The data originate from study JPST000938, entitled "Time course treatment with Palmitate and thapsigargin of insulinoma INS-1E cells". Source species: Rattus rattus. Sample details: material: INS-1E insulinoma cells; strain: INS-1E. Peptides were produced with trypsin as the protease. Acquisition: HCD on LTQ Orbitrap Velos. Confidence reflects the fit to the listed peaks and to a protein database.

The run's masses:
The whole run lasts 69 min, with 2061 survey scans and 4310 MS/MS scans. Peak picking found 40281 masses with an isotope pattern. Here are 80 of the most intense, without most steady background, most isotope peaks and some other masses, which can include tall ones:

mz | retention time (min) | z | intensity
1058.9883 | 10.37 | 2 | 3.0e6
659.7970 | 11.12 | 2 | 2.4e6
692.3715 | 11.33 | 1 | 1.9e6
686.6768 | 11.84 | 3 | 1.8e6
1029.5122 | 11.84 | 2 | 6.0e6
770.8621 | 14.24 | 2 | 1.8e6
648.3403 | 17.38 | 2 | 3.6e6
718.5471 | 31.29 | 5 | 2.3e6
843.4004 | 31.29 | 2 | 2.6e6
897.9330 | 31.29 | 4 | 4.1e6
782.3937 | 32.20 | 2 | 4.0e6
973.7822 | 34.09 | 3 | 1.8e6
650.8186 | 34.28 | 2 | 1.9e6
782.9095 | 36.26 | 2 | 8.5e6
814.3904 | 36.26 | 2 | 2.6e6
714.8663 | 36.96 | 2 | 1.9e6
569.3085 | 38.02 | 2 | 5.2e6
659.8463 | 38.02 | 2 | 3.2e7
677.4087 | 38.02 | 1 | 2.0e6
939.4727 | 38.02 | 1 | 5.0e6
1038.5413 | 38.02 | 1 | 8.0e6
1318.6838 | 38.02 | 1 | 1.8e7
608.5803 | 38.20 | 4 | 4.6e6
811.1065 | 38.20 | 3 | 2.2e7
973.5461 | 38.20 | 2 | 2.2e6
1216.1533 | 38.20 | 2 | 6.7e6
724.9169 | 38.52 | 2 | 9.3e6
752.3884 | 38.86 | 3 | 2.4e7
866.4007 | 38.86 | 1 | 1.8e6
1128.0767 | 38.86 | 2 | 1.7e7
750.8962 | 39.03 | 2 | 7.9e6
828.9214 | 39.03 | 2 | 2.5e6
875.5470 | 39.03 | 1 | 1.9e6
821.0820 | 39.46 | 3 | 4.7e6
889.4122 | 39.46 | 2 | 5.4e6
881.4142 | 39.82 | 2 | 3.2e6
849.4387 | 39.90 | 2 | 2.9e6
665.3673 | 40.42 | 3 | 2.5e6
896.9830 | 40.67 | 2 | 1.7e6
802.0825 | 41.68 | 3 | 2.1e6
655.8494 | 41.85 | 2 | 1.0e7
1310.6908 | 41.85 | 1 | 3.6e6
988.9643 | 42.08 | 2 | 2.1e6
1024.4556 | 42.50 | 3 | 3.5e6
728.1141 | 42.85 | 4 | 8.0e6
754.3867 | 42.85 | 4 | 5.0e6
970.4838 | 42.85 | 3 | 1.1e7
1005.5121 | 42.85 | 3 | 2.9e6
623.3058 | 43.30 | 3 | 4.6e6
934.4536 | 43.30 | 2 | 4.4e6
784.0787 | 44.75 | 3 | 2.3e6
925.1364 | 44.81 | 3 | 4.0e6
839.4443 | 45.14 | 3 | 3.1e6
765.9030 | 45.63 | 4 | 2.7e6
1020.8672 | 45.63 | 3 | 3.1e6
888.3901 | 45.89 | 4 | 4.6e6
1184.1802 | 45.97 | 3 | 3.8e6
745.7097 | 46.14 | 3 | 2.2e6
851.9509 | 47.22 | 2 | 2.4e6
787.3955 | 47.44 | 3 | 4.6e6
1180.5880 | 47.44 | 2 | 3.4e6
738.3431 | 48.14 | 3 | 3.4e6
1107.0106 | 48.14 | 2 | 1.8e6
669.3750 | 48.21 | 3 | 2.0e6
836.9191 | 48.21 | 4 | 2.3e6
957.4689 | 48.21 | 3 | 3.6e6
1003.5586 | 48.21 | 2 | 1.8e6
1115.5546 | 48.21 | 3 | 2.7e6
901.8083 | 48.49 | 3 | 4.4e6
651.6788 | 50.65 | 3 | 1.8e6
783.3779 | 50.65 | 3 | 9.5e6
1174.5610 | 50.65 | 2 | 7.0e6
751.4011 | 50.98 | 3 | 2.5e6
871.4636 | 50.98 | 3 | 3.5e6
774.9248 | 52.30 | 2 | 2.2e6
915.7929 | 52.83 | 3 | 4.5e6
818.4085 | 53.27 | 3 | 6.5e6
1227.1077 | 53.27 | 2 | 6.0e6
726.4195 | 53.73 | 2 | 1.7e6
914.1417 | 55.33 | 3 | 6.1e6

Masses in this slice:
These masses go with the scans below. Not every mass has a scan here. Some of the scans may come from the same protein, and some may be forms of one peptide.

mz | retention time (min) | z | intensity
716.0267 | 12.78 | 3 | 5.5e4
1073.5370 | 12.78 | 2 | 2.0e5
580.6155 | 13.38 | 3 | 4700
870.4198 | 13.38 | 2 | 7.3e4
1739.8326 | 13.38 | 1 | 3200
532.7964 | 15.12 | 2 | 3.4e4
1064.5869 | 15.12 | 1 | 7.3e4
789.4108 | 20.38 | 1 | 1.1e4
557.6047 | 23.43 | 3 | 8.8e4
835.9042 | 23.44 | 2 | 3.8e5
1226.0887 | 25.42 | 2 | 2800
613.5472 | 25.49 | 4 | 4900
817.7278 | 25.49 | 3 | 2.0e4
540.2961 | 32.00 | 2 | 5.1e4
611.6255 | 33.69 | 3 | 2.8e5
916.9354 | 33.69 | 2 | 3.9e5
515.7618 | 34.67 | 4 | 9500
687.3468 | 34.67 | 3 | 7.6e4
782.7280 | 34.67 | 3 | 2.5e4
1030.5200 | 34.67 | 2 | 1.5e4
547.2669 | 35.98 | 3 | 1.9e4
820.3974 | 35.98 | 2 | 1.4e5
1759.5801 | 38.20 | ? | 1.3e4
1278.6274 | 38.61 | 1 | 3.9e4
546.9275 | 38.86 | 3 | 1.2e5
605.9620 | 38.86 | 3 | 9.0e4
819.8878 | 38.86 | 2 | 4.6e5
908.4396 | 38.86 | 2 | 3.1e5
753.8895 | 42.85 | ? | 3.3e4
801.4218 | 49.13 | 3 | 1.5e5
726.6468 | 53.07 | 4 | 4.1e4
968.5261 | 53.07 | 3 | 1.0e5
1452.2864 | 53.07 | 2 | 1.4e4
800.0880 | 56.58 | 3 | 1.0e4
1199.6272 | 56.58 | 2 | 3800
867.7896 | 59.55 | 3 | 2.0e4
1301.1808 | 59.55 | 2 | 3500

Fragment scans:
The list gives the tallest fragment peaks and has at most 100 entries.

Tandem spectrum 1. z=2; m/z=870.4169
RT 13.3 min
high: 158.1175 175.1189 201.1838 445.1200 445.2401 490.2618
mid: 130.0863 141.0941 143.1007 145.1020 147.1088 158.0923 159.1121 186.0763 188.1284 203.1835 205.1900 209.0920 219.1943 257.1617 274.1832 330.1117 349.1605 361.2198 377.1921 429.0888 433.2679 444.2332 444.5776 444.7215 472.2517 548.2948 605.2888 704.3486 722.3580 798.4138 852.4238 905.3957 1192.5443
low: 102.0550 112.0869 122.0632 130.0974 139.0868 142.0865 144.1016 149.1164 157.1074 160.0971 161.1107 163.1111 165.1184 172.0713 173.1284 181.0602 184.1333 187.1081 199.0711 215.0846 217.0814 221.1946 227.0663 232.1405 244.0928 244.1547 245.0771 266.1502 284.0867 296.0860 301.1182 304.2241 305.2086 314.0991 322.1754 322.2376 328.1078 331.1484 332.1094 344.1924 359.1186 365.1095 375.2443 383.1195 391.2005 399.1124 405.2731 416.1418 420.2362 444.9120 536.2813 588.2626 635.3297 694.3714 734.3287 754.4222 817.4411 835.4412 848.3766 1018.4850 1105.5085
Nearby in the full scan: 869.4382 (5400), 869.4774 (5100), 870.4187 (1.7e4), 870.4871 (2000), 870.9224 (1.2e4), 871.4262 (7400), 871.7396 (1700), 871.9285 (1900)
Rank 1: (itraq8)-QDSSIGNEDESVR
Probability: 99%
Labelled peaks:
175.12: y1
274.18: y2
361.22: y3
490.26: y4
605.29: y5
734.33: y6
848.38: y7
905.40: y8
1018.49: y9
1105.51: y10
1192.54: y11
433.27: b1
548.29: b2
635.33: b3
722.36: b4
835.44: b5
157.11: y1-H2O
158.09: y1-NH3
257.16: y2-NH3
344.19: y3-NH3
472.25: y4-H2O
588.26: y5-NH3
704.35: b4-H2O
817.44: b5-H2O
405.27: a1
694.37: a4
301.12: GNE internal
314.10: DES-H2O internal
332.11: DES internal
359.12: NED internal
416.14: GNED internal
102.06: E immonium
112.09: R-NH3 immonium
305.21: whole tag

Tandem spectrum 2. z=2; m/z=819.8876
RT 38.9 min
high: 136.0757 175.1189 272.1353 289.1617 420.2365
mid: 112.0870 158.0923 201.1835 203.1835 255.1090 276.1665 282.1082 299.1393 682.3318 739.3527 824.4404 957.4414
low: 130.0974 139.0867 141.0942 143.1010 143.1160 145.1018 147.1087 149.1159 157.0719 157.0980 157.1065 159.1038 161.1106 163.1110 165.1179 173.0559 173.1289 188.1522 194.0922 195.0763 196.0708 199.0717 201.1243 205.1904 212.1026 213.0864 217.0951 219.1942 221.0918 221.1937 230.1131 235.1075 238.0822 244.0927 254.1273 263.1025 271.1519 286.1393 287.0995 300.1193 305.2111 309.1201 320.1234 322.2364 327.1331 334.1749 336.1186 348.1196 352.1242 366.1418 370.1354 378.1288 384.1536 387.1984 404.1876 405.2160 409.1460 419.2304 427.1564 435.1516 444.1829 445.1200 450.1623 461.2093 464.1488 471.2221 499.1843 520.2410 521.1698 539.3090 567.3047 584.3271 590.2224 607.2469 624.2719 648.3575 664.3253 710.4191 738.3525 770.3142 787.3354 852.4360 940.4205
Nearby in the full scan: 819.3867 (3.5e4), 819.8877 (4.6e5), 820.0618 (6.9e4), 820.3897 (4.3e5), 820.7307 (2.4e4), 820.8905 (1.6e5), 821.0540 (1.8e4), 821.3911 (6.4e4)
Rank 1: (itraq8)-DFDGIYYGDNR
Probability: 99%
Labelled peaks:
175.12: y1
289.16: y2
404.19: y3
461.21: y4
624.27: y5
787.34: y6
957.44: y8
420.24: b1
567.30: b2
682.33: b3
739.35: b4
852.44: b5
157.11: y1-H2O
158.09: y1-NH3
271.15: y2-H2O
272.14: y2-NH3
444.18: y4-NH3
607.25: y5-NH3
770.31: y6-NH3
940.42: y8-NH3
664.33: b3-H2O
539.31: a2
824.44: a5
173.06: DG internal
221.09: YG internal
235.11: FD-CO internal
263.10: FD internal
286.14: DGI internal
287.10: GDN internal
299.14: YY-CO internal
320.12: FDG internal
327.13: YY internal
334.17: GIY internal
336.12: YGD internal
384.15: YYG internal
450.16: YGDN internal
499.18: YYGD internal
112.09: R-NH3 immonium
136.08: Y immonium
305.21: whole tag

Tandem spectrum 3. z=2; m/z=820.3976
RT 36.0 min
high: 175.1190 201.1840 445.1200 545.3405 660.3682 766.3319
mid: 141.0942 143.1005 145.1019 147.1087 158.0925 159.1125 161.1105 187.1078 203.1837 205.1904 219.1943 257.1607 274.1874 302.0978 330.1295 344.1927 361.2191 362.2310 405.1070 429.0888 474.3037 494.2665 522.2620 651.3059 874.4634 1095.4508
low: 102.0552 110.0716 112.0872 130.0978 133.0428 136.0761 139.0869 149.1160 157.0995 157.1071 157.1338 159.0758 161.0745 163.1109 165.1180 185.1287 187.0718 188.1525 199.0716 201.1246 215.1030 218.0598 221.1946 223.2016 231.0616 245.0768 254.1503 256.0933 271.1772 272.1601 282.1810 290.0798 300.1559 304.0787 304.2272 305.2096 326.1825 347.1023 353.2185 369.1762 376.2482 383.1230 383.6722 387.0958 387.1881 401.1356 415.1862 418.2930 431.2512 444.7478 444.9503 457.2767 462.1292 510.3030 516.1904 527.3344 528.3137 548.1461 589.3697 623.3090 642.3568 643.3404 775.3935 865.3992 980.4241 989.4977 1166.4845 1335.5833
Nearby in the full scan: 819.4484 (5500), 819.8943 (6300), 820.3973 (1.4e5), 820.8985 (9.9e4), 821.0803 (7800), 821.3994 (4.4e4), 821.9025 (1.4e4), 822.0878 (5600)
Rank 1: (itraq8)-GC(cam)EDVDDALSVR
Probability: 99%
Labelled peaks:
175.12: y1
274.19: y2
361.22: y3
474.30: y4
545.34: y5
660.37: y6
775.39: y7
874.46: y8
989.50: y9
362.23: b1
522.26: b2
651.31: b3
766.33: b4
865.40: b5
980.42: b6
1095.45: b7
1166.48: b8
157.11: y1-H2O
158.09: y1-NH3
257.16: y2-NH3
344.19: y3-NH3
457.28: y4-NH3
527.33: y5-H2O
528.31: y5-NH3
642.36: y6-H2O
643.34: y6-NH3
494.27: a2
623.31: a3
157.13: AL-CO internal
159.08: DA-CO internal
159.11: SV-CO internal
185.13: AL internal
187.07: DA internal
187.11: SV internal
201.12: LS internal
215.10: DV internal
231.06: DD internal
245.08: ED internal
254.15: ALS-H2O internal
272.16: ALS internal
290.08: C(cam)E internal
300.16: DAL internal
302.10: DDA internal
330.13: DVD internal
387.10: C(cam)ED-H2O internal
387.19: DALS internal
405.11: C(cam)ED internal
415.19: DDAL internal
102.06: E immonium
112.09: R-NH3 immonium
133.04: C(cam) immonium
305.21: whole tag

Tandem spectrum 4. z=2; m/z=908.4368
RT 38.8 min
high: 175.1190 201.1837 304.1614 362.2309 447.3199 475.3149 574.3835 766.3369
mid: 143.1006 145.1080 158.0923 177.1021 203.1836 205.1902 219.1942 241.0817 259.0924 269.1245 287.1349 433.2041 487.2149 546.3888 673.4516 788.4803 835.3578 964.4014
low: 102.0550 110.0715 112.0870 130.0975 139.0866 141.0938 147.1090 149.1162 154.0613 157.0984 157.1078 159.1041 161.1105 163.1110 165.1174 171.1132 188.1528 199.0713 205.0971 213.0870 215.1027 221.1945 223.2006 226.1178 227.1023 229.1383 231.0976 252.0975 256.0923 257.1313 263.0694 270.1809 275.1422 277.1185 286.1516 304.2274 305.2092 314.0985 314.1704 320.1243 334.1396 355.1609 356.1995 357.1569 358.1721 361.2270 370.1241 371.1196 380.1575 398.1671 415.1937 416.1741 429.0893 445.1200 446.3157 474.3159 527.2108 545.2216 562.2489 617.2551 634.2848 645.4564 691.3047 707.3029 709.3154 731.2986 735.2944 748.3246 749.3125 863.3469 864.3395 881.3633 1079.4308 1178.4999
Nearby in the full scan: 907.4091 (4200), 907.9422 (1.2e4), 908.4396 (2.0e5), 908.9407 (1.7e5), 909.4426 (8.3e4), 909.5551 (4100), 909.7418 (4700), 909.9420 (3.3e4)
Rank 1: (itraq8)-GLVVDM(ox)DGFEEER
Probability: 99%
Labelled peaks:
175.12: y1
304.16: y2
433.20: y3
562.25: y4
709.32: y5
766.34: y6
881.36: y7
362.23: b1
475.31: b2
574.38: b3
673.45: b4
788.48: b5
157.11: y1-H2O
158.09: y1-NH3
286.15: y2-H2O
287.13: y2-NH3
415.19: y3-H2O
416.17: y3-NH3
545.22: y4-NH3
691.30: y5-H2O
748.32: y6-H2O
749.31: y6-NH3
863.35: y7-H2O
864.34: y7-NH3
964.40: y8-CH4SO
1079.43: y9-CH4SO
1178.50: y10-CH4SO
447.32: a2
546.39: a3
645.46: a4
177.10: GF-CO internal
205.10: GF internal
215.10: VD internal
231.10: EE-CO internal
241.08: EE-H2O internal
259.09: EE internal
263.07: DM(ox) internal
277.12: FE internal
314.17: VVD internal
320.12: DGF internal
334.14: GFE internal
102.06: E immonium
112.09: R-NH3 immonium
305.21: whole tag

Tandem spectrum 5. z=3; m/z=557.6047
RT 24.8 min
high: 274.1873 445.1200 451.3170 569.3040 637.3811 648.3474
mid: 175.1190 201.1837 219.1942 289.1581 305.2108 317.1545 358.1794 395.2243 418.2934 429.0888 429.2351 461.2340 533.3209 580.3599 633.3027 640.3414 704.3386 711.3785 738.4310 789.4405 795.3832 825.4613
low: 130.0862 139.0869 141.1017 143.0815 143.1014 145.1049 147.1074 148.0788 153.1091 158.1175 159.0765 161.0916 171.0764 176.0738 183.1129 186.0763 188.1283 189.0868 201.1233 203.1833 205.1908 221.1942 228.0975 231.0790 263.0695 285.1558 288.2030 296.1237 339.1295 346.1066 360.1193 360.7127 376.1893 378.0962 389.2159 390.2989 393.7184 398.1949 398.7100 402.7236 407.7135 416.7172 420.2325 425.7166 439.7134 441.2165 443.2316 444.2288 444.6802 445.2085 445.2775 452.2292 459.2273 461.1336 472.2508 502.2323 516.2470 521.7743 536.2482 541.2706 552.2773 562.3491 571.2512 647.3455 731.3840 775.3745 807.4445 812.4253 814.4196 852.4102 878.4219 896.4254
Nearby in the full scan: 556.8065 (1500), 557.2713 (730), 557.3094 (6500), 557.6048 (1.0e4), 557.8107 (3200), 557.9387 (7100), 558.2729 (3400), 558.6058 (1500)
Rank 1: (itraq8)-IDDM(ox)TAAPM(ox)DVR
Probability: 99%
Labelled peaks:
175.12: y1
274.19: y2
389.22: y3
536.25: y4
633.30: y5
317.15: y5²⁺
704.34: y6
775.37: y7
418.29: b1
533.32: b2
648.35: b3
795.38: b4
896.43: b5
472.25: y4-CH4SO
569.30: y5-CH4SO
285.16: y5-CH4SO²⁺
640.34: y6-CH4SO
711.38: y7-CH4SO
812.43: y8-CH4SO
731.38: b4-CH4SO
878.42: b5-H2O
390.30: a1
360.12: PM(ox)D internal
378.10: DDM(ox) internal
305.21: whole tag

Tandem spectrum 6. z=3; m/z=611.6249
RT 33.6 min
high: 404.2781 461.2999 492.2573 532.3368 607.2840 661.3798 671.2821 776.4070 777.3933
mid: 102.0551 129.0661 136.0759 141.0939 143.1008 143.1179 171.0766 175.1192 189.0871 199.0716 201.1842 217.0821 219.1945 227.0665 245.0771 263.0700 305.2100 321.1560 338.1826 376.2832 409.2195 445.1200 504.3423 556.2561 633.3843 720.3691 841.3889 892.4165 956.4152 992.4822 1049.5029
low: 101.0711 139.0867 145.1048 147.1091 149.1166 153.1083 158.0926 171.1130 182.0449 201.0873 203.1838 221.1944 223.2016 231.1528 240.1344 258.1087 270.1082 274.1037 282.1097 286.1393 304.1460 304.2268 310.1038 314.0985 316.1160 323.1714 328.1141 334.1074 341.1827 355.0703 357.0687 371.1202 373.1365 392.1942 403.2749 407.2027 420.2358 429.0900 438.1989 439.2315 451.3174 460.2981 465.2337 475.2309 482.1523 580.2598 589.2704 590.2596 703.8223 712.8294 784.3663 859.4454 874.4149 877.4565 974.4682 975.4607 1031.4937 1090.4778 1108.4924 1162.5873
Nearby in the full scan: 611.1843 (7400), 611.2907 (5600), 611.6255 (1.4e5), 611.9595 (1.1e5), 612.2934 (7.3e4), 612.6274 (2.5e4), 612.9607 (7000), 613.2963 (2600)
Rank 1: (itraq8)-VGAEDTDGIDM(ox)AYR
Probability: 99%
Labelled peaks:
175.12: y1
338.18: y2
409.22: y3
556.26: y4
671.28: y5
784.37: y6
841.39: y7
956.42: y8
404.28: b1
461.30: b2
532.34: b3
661.38: b4
776.41: b5
877.46: b6
992.48: b7
1049.50: b8
1162.59: b9
158.09: y1-NH3
321.16: y2-NH3
392.19: y3-NH3
492.26: y4-CH4SO
607.28: y5-CH4SO
720.37: y6-CH4SO
777.39: y7-CH4SO
892.42: y8-CH4SO
1108.49: y10-CH4SO
859.45: b6-H2O
974.47: b7-H2O
1031.49: b8-H2O
376.28: a1
504.34: a3
633.38: a4
101.07: GA-CO internal
129.07: GA internal
143.12: GI-CO internal
171.11: GI internal
189.09: DT-CO internal
199.07: DT-H2O internal
201.09: AE internal
217.08: DT internal
227.07: ED-H2O internal
245.08: ED internal
258.11: GAE internal
263.07: DM(ox) internal
274.10: TDG internal
286.14: DGI internal
316.12: AED internal
334.11: DM(ox)A internal
373.14: GAED internal
102.06: E immonium
136.08: Y immonium
305.21: whole tag
975.46: b7-H2O isotope

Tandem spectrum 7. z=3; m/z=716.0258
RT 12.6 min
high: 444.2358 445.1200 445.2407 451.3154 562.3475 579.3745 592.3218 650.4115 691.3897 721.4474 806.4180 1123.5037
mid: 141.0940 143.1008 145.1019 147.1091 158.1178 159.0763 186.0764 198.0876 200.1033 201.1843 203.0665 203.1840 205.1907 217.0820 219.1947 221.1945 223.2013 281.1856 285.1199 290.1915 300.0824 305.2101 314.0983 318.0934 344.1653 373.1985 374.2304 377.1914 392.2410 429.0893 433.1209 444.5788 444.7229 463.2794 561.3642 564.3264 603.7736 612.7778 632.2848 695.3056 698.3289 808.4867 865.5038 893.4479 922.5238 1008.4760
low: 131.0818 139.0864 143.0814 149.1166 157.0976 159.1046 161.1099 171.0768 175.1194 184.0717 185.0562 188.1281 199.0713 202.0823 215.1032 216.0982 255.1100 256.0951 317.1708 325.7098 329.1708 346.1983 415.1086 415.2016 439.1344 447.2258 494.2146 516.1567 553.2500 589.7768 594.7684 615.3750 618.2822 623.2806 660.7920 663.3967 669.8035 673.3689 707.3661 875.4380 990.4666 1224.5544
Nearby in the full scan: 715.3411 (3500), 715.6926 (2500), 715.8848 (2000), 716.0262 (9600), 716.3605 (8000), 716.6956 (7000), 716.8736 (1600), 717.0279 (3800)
Rank 1: (itraq8)-SAEVDSDDTGGSAAQK(itraq8)
Probability: 99%
Labelled peaks:
451.32: y1
579.37: y2
290.19: y2²⁺
650.41: y3
325.71: y3²⁺
721.45: y4
808.49: y5
865.50: y6
922.52: y7
392.24: b1
463.28: b2
592.32: b3
691.39: b4
806.42: b5
893.45: b6
1008.48: b7
1123.50: b8
1224.55: b9
561.36: y2-H2O
562.35: y2-NH3
875.44: b6-H2O
990.47: b7-H2O
564.33: a3
663.40: a4
131.08: TG-CO internal
143.08: AA internal
159.08: TG internal
184.07: GGS-H2O internal
185.06: DS-H2O internal
198.09: TGG-H2O internal
199.07: DT-H2O internal
200.10: AQ internal
202.08: GGS internal
203.07: DS internal
215.10: VD internal
216.10: TGG internal
217.08: DT internal
300.08: DSD-H2O internal
318.09: DSD internal
433.12: DSDD internal
305.21: whole tag

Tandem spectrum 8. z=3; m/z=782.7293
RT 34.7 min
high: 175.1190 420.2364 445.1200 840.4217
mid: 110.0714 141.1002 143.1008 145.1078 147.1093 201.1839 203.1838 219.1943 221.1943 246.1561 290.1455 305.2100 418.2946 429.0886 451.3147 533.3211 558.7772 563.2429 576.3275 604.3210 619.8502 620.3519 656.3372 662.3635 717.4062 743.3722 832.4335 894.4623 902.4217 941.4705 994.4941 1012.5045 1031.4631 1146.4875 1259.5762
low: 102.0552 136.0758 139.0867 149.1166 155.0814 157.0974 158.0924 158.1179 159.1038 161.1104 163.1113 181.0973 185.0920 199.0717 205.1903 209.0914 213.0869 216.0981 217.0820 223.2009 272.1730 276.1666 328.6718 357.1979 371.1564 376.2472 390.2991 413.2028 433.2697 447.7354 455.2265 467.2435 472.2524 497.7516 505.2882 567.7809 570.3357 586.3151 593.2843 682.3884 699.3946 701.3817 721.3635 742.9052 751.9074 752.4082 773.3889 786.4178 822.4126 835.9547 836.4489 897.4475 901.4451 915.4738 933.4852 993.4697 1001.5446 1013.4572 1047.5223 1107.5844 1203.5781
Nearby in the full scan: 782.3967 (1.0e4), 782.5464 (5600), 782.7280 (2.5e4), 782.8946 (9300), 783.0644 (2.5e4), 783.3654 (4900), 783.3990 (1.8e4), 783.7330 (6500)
Rank 1: (itraq8)-DPSLDTNSSLATPSPSPEAR
Probability: 99%
Labelled peaks:
175.12: y1
246.16: y2
472.25: y4
656.34: y6
328.67: y6²⁺
743.37: y7
840.42: y8
941.47: y9
1012.50: y10
420.24: b1
604.32: b3
717.41: b4
832.43: b5
933.49: b6
1047.52: b7
158.09: y1-NH3
455.23: y4-NH3
822.41: y8-H2O
994.49: y10-H2O
497.75: y10-H2O²⁺
1107.58: y11-H2O
586.32: b3-H2O
699.39: b4-H2O
1203.58: b9-H2O
576.33: a3
413.20: PSLD internal
102.06: E immonium
305.21: whole tag

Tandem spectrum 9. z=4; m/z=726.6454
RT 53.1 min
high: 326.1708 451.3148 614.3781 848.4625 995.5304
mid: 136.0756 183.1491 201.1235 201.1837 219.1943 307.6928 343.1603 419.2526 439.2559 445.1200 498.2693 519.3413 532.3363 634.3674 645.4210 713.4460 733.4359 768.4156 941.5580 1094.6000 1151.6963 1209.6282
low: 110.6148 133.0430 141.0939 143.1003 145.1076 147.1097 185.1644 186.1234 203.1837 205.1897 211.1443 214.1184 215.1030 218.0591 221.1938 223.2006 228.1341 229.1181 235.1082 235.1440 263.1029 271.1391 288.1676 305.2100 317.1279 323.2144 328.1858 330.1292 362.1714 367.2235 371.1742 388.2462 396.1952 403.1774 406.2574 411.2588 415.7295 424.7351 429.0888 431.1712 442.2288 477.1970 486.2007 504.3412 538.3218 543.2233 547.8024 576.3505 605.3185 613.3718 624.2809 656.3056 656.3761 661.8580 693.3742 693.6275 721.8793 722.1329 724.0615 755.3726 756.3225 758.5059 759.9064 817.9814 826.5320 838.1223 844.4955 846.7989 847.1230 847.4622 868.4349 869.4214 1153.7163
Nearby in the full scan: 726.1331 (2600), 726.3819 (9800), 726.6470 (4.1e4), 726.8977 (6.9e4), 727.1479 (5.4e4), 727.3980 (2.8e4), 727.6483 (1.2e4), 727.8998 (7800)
Rank 1: (itraq8)-TIDVDFVDINVGC(cam)PIDLVYK(itraq8)
Probability: 99%
Labelled peaks:
451.31: y1
614.38: y2
307.69: y2²⁺
713.45: y3
826.53: y4
941.56: y5
1151.70: y7
576.35: y7²⁺
406.26: b1
519.34: b2
634.37: b3
733.44: b4
848.46: b5
995.53: b6
1094.60: b7
1209.63: b8
183.15: PI-CO internal
186.12: NV-CO internal
201.12: ID-CO internal
211.14: PI internal
214.12: NV internal
215.10: DV internal
218.06: GC(cam) internal
228.13: IN internal
229.12: ID internal
235.11: DF-CO internal
263.10: DF internal
271.14: NVG internal
317.13: VGC(cam) internal
326.17: PID internal
328.19: IDV internal
330.13: DVD internal
343.16: DIN internal
362.17: VDF internal
371.17: C(cam)PI internal
431.17: NVGC(cam) internal
439.26: PIDL internal
442.23: VDIN internal
477.20: DVDF internal
486.20: C(cam)PID internal
538.32: PIDLV internal
133.04: C(cam) immonium
136.08: Y immonium
305.21: whole tag

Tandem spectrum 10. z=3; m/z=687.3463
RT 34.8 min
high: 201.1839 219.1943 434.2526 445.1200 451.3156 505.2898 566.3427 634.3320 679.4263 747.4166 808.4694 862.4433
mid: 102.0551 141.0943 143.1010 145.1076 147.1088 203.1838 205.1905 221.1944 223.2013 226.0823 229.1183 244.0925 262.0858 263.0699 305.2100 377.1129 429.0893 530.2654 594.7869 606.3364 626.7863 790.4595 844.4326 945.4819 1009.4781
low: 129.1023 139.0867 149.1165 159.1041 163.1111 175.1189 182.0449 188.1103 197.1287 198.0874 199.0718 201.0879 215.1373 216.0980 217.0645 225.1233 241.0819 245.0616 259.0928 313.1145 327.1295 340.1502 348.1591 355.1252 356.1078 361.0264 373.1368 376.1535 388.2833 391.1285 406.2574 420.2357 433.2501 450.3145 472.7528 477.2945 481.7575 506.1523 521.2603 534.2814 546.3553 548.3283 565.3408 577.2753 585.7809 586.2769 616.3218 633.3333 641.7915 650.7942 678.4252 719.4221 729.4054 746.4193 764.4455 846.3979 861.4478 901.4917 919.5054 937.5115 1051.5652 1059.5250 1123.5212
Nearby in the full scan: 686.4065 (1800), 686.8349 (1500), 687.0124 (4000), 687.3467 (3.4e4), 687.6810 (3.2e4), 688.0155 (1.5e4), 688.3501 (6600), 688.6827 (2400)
Rank 1: (itraq8)-EAELDM(ox)NEELDK(itraq8)
Probability: 99%
Labelled peaks:
451.32: y1
566.34: y2
679.43: y3
808.47: y4
937.51: y5
434.25: b1
505.29: b2
634.33: b3
747.42: b4
862.44: b5
1009.48: b6
1123.52: b7
548.33: y2-H2O
790.46: y4-H2O
919.51: y5-H2O
616.32: b3-H2O
729.41: b4-H2O
844.43: b5-H2O
945.48: b6-CH4SO
1059.53: b7-CH4SO
406.26: a1
477.29: a2
606.34: a3
719.42: a4
201.09: AE internal
216.10: NE-CO internal
226.08: NE-H2O internal
229.12: LD internal
241.08: EE-H2O internal
244.09: NE internal
259.09: EE internal
262.09: M(ox)N internal
263.07: DM(ox) internal
355.13: NEE-H2O internal
373.14: NEE internal
376.15: LDM(ox) internal
377.11: DM(ox)N internal
391.13: M(ox)NE internal
506.15: DM(ox)NE internal
102.06: E immonium
305.21: whole tag

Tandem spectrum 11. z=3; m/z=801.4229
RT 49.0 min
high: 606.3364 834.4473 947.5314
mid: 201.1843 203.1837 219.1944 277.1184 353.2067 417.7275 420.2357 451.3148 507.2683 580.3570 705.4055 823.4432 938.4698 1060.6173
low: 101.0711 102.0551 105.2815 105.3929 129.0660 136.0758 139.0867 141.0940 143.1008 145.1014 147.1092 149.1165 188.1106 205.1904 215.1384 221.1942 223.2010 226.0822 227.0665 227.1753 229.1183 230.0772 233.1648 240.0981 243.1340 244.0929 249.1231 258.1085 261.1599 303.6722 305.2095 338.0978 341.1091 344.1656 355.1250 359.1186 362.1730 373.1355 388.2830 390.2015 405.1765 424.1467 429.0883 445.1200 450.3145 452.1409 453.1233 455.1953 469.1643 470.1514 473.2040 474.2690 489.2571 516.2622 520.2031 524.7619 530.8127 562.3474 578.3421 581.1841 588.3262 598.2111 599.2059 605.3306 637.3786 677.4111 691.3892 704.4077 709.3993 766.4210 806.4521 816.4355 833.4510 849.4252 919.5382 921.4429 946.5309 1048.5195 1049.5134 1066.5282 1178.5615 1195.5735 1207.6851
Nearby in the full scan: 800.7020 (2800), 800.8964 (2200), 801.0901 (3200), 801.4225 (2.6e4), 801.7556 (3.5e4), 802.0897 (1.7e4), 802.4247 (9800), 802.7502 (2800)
Rank 1: (itraq8)-DSVVEILFEQDNEEK(itraq8)
Probability: 99%
Labelled peaks:
451.31: y1
580.36: y2
709.40: y3
823.44: y4
938.47: y5
1066.53: y6
1195.57: y7
849.43: y11²⁺
420.24: b1
507.27: b2
606.34: b3
705.41: b4
834.45: b5
947.53: b6
1060.62: b7
1207.69: b8
562.35: y2-H2O
691.39: y3-H2O
921.44: y5-NH3
1048.52: y6-H2O
524.76: y6-H2O²⁺
489.26: b2-H2O
588.33: b3-H2O
816.44: b5-H2O
578.34: a3
677.41: a4
806.45: a5
919.54: a6
215.14: EI-CO internal
227.18: IL internal
229.12: VE internal
230.08: DN internal
233.16: LF-CO internal
240.10: EQ-H2O internal
243.13: EI internal
244.09: QD internal
249.12: FE-CO internal
258.11: EQ internal
261.16: LF internal
277.12: FE internal
341.11: DNE-H2O internal
355.13: EQD-H2O internal
359.12: DNE internal
373.14: EQD internal
390.20: LFE internal
405.18: FEQ internal
520.20: FEQD internal
101.07: Q immonium
102.06: E immonium
305.21: whole tag

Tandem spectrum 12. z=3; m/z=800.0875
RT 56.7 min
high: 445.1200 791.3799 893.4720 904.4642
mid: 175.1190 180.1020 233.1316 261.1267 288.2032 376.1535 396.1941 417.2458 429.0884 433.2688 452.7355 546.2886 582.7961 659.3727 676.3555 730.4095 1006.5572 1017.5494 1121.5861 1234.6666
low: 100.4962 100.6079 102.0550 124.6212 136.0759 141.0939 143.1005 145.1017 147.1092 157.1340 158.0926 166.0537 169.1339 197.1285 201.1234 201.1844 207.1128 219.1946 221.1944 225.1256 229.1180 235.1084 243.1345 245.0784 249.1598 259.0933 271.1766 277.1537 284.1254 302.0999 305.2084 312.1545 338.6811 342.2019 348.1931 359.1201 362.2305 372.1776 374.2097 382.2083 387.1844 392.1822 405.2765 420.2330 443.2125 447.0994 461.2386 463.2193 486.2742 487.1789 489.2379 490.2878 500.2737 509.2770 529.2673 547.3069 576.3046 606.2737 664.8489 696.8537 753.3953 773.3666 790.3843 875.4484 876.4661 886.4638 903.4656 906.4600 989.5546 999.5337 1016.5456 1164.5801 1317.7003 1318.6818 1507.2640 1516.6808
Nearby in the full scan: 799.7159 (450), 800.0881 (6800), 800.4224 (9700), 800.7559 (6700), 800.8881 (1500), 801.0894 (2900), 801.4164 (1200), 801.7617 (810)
Rank 1: (itraq8)-GAGGEDLIM(ox)LDIYAIEELR
Probability: 99%
Labelled peaks:
175.12: y1
288.20: y2
417.25: y3
546.29: y4
659.37: y5
730.41: y6
893.47: y7
1006.56: y8
1121.59: y9
1234.67: y10
362.23: b1
433.27: b2
490.29: b3
547.31: b4
676.36: b5
791.38: b6
904.46: b7
1017.55: b8
1164.58: b9
158.09: y1-NH3
271.18: y2-NH3
529.27: y4-NH3
1317.70: y11-CH4SO
773.37: b6-H2O
886.46: b7-H2O
999.53: b8-H2O
405.28: a2
876.47: a7
989.55: a8
201.12: DL-CO internal
207.11: YA-CO internal
225.13: IE-H2O internal
229.12: DL internal
233.13: IM(ox)-CO internal
235.11: YA internal
243.13: IE internal
245.08: ED internal
249.16: IY-CO internal
259.09: EE internal
261.13: IM(ox) internal
277.15: IY internal
302.10: GED internal
342.20: DLI internal
348.19: IYA internal
359.12: GGED internal
372.18: IEE internal
374.21: LIM(ox) internal
376.15: M(ox)LD internal
392.18: DIY internal
443.21: AIEE internal
463.22: DIYA internal
489.24: DLIM(ox) internal
102.06: E immonium
136.08: Y immonium
305.21: whole tag
1318.68: y11-CH4SO isotope

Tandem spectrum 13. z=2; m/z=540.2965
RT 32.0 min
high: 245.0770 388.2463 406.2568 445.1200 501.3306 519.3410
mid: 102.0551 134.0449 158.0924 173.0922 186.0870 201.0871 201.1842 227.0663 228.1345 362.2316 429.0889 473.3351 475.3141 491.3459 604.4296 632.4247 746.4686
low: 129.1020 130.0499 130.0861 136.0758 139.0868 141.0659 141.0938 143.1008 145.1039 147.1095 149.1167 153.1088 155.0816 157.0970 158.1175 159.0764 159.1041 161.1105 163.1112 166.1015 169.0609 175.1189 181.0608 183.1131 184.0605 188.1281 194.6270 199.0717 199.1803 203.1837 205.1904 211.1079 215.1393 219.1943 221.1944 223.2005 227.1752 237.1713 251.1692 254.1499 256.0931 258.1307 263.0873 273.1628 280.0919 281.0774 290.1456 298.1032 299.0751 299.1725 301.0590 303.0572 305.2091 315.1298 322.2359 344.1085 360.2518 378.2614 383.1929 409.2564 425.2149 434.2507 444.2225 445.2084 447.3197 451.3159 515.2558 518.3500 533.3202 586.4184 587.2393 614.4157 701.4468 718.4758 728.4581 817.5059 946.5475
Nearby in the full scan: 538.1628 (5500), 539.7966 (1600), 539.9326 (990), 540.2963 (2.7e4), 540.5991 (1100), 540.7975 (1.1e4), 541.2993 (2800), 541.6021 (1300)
Rank 1: unidentified

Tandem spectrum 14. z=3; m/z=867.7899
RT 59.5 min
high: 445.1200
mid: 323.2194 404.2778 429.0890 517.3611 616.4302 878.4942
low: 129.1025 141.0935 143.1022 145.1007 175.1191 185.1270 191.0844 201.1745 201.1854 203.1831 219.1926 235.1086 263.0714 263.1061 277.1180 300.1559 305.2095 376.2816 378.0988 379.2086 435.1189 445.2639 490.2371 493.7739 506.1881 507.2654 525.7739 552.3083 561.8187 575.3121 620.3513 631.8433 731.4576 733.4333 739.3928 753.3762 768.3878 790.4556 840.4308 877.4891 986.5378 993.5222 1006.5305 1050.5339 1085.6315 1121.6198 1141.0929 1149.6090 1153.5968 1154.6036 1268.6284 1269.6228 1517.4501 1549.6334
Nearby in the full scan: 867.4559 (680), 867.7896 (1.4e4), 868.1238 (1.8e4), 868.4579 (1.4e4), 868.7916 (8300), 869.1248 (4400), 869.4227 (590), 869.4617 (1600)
Rank 1: (itraq8)-VLVDM(ox)DGVLADFESGLLQGFR
Probability: 99%
Labelled peaks:
175.12: y1
379.21: y3
507.27: y4
620.35: y5
733.43: y6
790.46: y7
877.49: y8
1006.53: y9
1153.60: y10
1268.63: y11
404.28: b1
517.36: b2
616.43: b3
731.46: b4
878.49: b5
993.52: b6
1050.53: b7
1149.61: b8
490.24: y4-NH3
986.54: b7-CH4SO
376.28: a1
1121.62: a8
300.16: LAD internal
378.10: DM(ox)D internal
435.12: DM(ox)DG internal
305.21: whole tag
1154.60: y10 isotope
1269.62: y11 isotope

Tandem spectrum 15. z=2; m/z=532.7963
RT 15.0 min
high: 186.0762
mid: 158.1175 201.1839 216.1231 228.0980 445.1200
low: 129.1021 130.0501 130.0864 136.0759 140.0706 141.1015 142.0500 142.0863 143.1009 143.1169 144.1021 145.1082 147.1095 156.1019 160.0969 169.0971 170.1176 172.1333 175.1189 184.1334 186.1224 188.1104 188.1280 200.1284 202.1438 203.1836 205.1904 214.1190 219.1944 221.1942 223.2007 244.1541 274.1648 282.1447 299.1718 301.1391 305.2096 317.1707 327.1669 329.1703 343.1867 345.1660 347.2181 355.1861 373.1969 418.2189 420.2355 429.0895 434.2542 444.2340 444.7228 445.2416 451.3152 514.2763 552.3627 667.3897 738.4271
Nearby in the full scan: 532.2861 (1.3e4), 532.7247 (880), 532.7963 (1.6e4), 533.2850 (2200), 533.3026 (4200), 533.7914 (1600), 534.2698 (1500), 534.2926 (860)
Rank 1: (ac)-ANVADTK(itraq8)
Probability: 99%
Labelled peaks:
451.32: y1
552.36: y2
667.39: y3
738.43: y4
228.10: b2
327.17: b3
299.17: a3
305.21: whole tag

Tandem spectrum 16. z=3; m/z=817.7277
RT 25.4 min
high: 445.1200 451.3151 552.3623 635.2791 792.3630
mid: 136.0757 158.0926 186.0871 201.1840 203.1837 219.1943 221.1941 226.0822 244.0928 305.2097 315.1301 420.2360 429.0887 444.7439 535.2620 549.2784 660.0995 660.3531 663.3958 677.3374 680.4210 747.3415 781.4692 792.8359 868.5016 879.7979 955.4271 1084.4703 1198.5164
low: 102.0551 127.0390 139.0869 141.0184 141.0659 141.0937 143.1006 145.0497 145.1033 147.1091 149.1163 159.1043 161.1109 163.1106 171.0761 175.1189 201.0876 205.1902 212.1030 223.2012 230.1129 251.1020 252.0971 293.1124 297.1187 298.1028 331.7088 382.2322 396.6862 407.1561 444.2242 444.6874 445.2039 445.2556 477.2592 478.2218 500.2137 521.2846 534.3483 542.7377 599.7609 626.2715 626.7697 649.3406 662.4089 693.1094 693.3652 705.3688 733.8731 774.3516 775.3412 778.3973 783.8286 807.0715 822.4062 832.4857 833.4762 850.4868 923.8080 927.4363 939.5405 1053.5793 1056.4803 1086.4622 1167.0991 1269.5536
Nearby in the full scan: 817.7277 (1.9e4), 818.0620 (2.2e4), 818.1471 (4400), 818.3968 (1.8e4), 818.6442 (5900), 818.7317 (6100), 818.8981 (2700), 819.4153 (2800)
Rank 1: (itraq8)-DEQDYENAENASTQTK(itraq8)
Probability: 99%
Labelled peaks:
451.32: y1
552.36: y2
680.42: y3
781.47: y4
868.50: y5
939.54: y6
1053.58: y7
420.24: b1
549.28: b2
677.34: b3
792.36: b4
955.43: b5
1084.47: b6
1198.52: b7
1269.55: b8
534.35: y2-H2O
662.41: y3-H2O
663.40: y3-NH3
331.71: y3-H2O²⁺
382.23: y4-H2O²⁺
850.49: y5-H2O
774.35: b4-H2O
775.34: b4-NH3
521.28: a2
649.34: a3
927.44: a5
1056.48: a6
297.12: ENA-H2O internal
315.13: ENA internal
407.16: QDY internal
102.06: E immonium
136.08: Y immonium
305.21: whole tag

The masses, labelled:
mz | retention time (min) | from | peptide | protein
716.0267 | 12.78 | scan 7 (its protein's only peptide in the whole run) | (itraq8)-SAEVDSDDTGGSAAQK(itraq8) | Kif5b (rests on one peptide)
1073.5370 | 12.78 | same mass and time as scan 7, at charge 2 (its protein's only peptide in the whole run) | (itraq8)-SAEVDSDDTGGSAAQK(itraq8) | Kif5b (rests on one peptide)
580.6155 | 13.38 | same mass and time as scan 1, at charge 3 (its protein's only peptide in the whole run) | (itraq8)-QDSSIGNEDESVR | Gemin5 (rests on one peptide)
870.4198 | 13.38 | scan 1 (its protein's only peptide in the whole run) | (itraq8)-QDSSIGNEDESVR | Gemin5 (rests on one peptide)
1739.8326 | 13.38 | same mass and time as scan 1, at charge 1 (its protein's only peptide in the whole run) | (itraq8)-QDSSIGNEDESVR | Gemin5 (rests on one peptide)
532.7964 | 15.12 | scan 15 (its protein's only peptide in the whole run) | (ac)-ANVADTK(itraq8) | Dnaja2 (rests on one peptide)
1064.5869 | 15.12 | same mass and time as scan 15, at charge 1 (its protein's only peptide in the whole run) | (ac)-ANVADTK(itraq8) | Dnaja2 (rests on one peptide)
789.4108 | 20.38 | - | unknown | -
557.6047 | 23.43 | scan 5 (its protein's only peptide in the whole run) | (itraq8)-IDDM(ox)TAAPM(ox)DVR | Rpa2 (rests on one peptide)
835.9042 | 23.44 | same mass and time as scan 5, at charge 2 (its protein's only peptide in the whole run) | (itraq8)-IDDM(ox)TAAPM(ox)DVR | Rpa2 (rests on one peptide)
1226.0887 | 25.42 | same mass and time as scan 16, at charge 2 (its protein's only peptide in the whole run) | (itraq8)-DEQDYENAENASTQTK(itraq8) | Gkap1 (rests on one peptide)
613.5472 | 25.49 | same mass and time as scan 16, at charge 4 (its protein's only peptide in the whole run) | (itraq8)-DEQDYENAENASTQTK(itraq8) | Gkap1 (rests on one peptide)
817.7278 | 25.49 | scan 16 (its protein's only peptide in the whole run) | (itraq8)-DEQDYENAENASTQTK(itraq8) | Gkap1 (rests on one peptide)
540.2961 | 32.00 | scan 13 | unknown | -
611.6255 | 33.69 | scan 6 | (itraq8)-VGAEDTDGIDM(ox)AYR | Aars1
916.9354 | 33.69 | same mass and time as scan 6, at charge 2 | (itraq8)-VGAEDTDGIDM(ox)AYR | Aars1
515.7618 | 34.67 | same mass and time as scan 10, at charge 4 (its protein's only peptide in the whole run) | (itraq8)-EAELDM(ox)NEELDK(itraq8) | Pafah1b1 (rests on one peptide)
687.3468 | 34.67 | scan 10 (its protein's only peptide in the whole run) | (itraq8)-EAELDM(ox)NEELDK(itraq8) | Pafah1b1 (rests on one peptide)
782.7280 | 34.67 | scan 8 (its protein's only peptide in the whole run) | (itraq8)-DPSLDTNSSLATPSPSPEAR | Ldb3 (rests on one peptide)
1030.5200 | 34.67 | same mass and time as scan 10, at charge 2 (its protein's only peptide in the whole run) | (itraq8)-EAELDM(ox)NEELDK(itraq8) | Pafah1b1 (rests on one peptide)
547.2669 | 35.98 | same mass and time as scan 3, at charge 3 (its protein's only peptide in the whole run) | (itraq8)-GC(cam)EDVDDALSVR | Dis3l (rests on one peptide)
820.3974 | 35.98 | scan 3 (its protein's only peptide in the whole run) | (itraq8)-GC(cam)EDVDDALSVR | Dis3l (rests on one peptide)
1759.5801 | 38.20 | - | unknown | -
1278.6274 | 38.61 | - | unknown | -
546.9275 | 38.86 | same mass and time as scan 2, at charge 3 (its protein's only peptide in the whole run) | (itraq8)-DFDGIYYGDNR | C9h6orf132 (rests on one peptide)
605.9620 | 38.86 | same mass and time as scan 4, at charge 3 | (itraq8)-GLVVDM(ox)DGFEEER | Aars1
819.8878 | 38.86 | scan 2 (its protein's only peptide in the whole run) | (itraq8)-DFDGIYYGDNR | C9h6orf132 (rests on one peptide)
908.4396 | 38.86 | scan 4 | (itraq8)-GLVVDM(ox)DGFEEER | Aars1
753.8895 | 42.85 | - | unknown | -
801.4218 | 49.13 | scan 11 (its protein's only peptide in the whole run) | (itraq8)-DSVVEILFEQDNEEK(itraq8) | Actr10 (rests on one peptide)
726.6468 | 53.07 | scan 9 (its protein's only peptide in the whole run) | (itraq8)-TIDVDFVDINVGC(cam)PIDLVYK(itraq8) | Dus3l (rests on one peptide)
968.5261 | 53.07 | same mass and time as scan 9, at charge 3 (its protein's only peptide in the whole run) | (itraq8)-TIDVDFVDINVGC(cam)PIDLVYK(itraq8) | Dus3l (rests on one peptide)
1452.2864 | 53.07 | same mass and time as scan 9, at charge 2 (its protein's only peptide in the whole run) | (itraq8)-TIDVDFVDINVGC(cam)PIDLVYK(itraq8) | Dus3l (rests on one peptide)
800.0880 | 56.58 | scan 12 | (itraq8)-GAGGEDLIM(ox)LDIYAIEELR | Aars1
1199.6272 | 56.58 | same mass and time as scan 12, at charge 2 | (itraq8)-GAGGEDLIM(ox)LDIYAIEELR | Aars1
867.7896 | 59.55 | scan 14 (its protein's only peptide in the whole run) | (itraq8)-VLVDM(ox)DGVLADFESGLLQGFR | Nt5c (rests on one peptide)
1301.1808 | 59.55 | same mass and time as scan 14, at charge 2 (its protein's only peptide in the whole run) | (itraq8)-VLVDM(ox)DGVLADFESGLLQGFR | Nt5c (rests on one peptide)

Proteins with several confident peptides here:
- Scans 4, 6 and 12: 3 peptides of Alanine--tRNA ligase, cytoplasmic (Aars1, P50475, Rattus norvegicus). These scans cover residues 283-296, 433-445 and 456-474 of its 968 residues.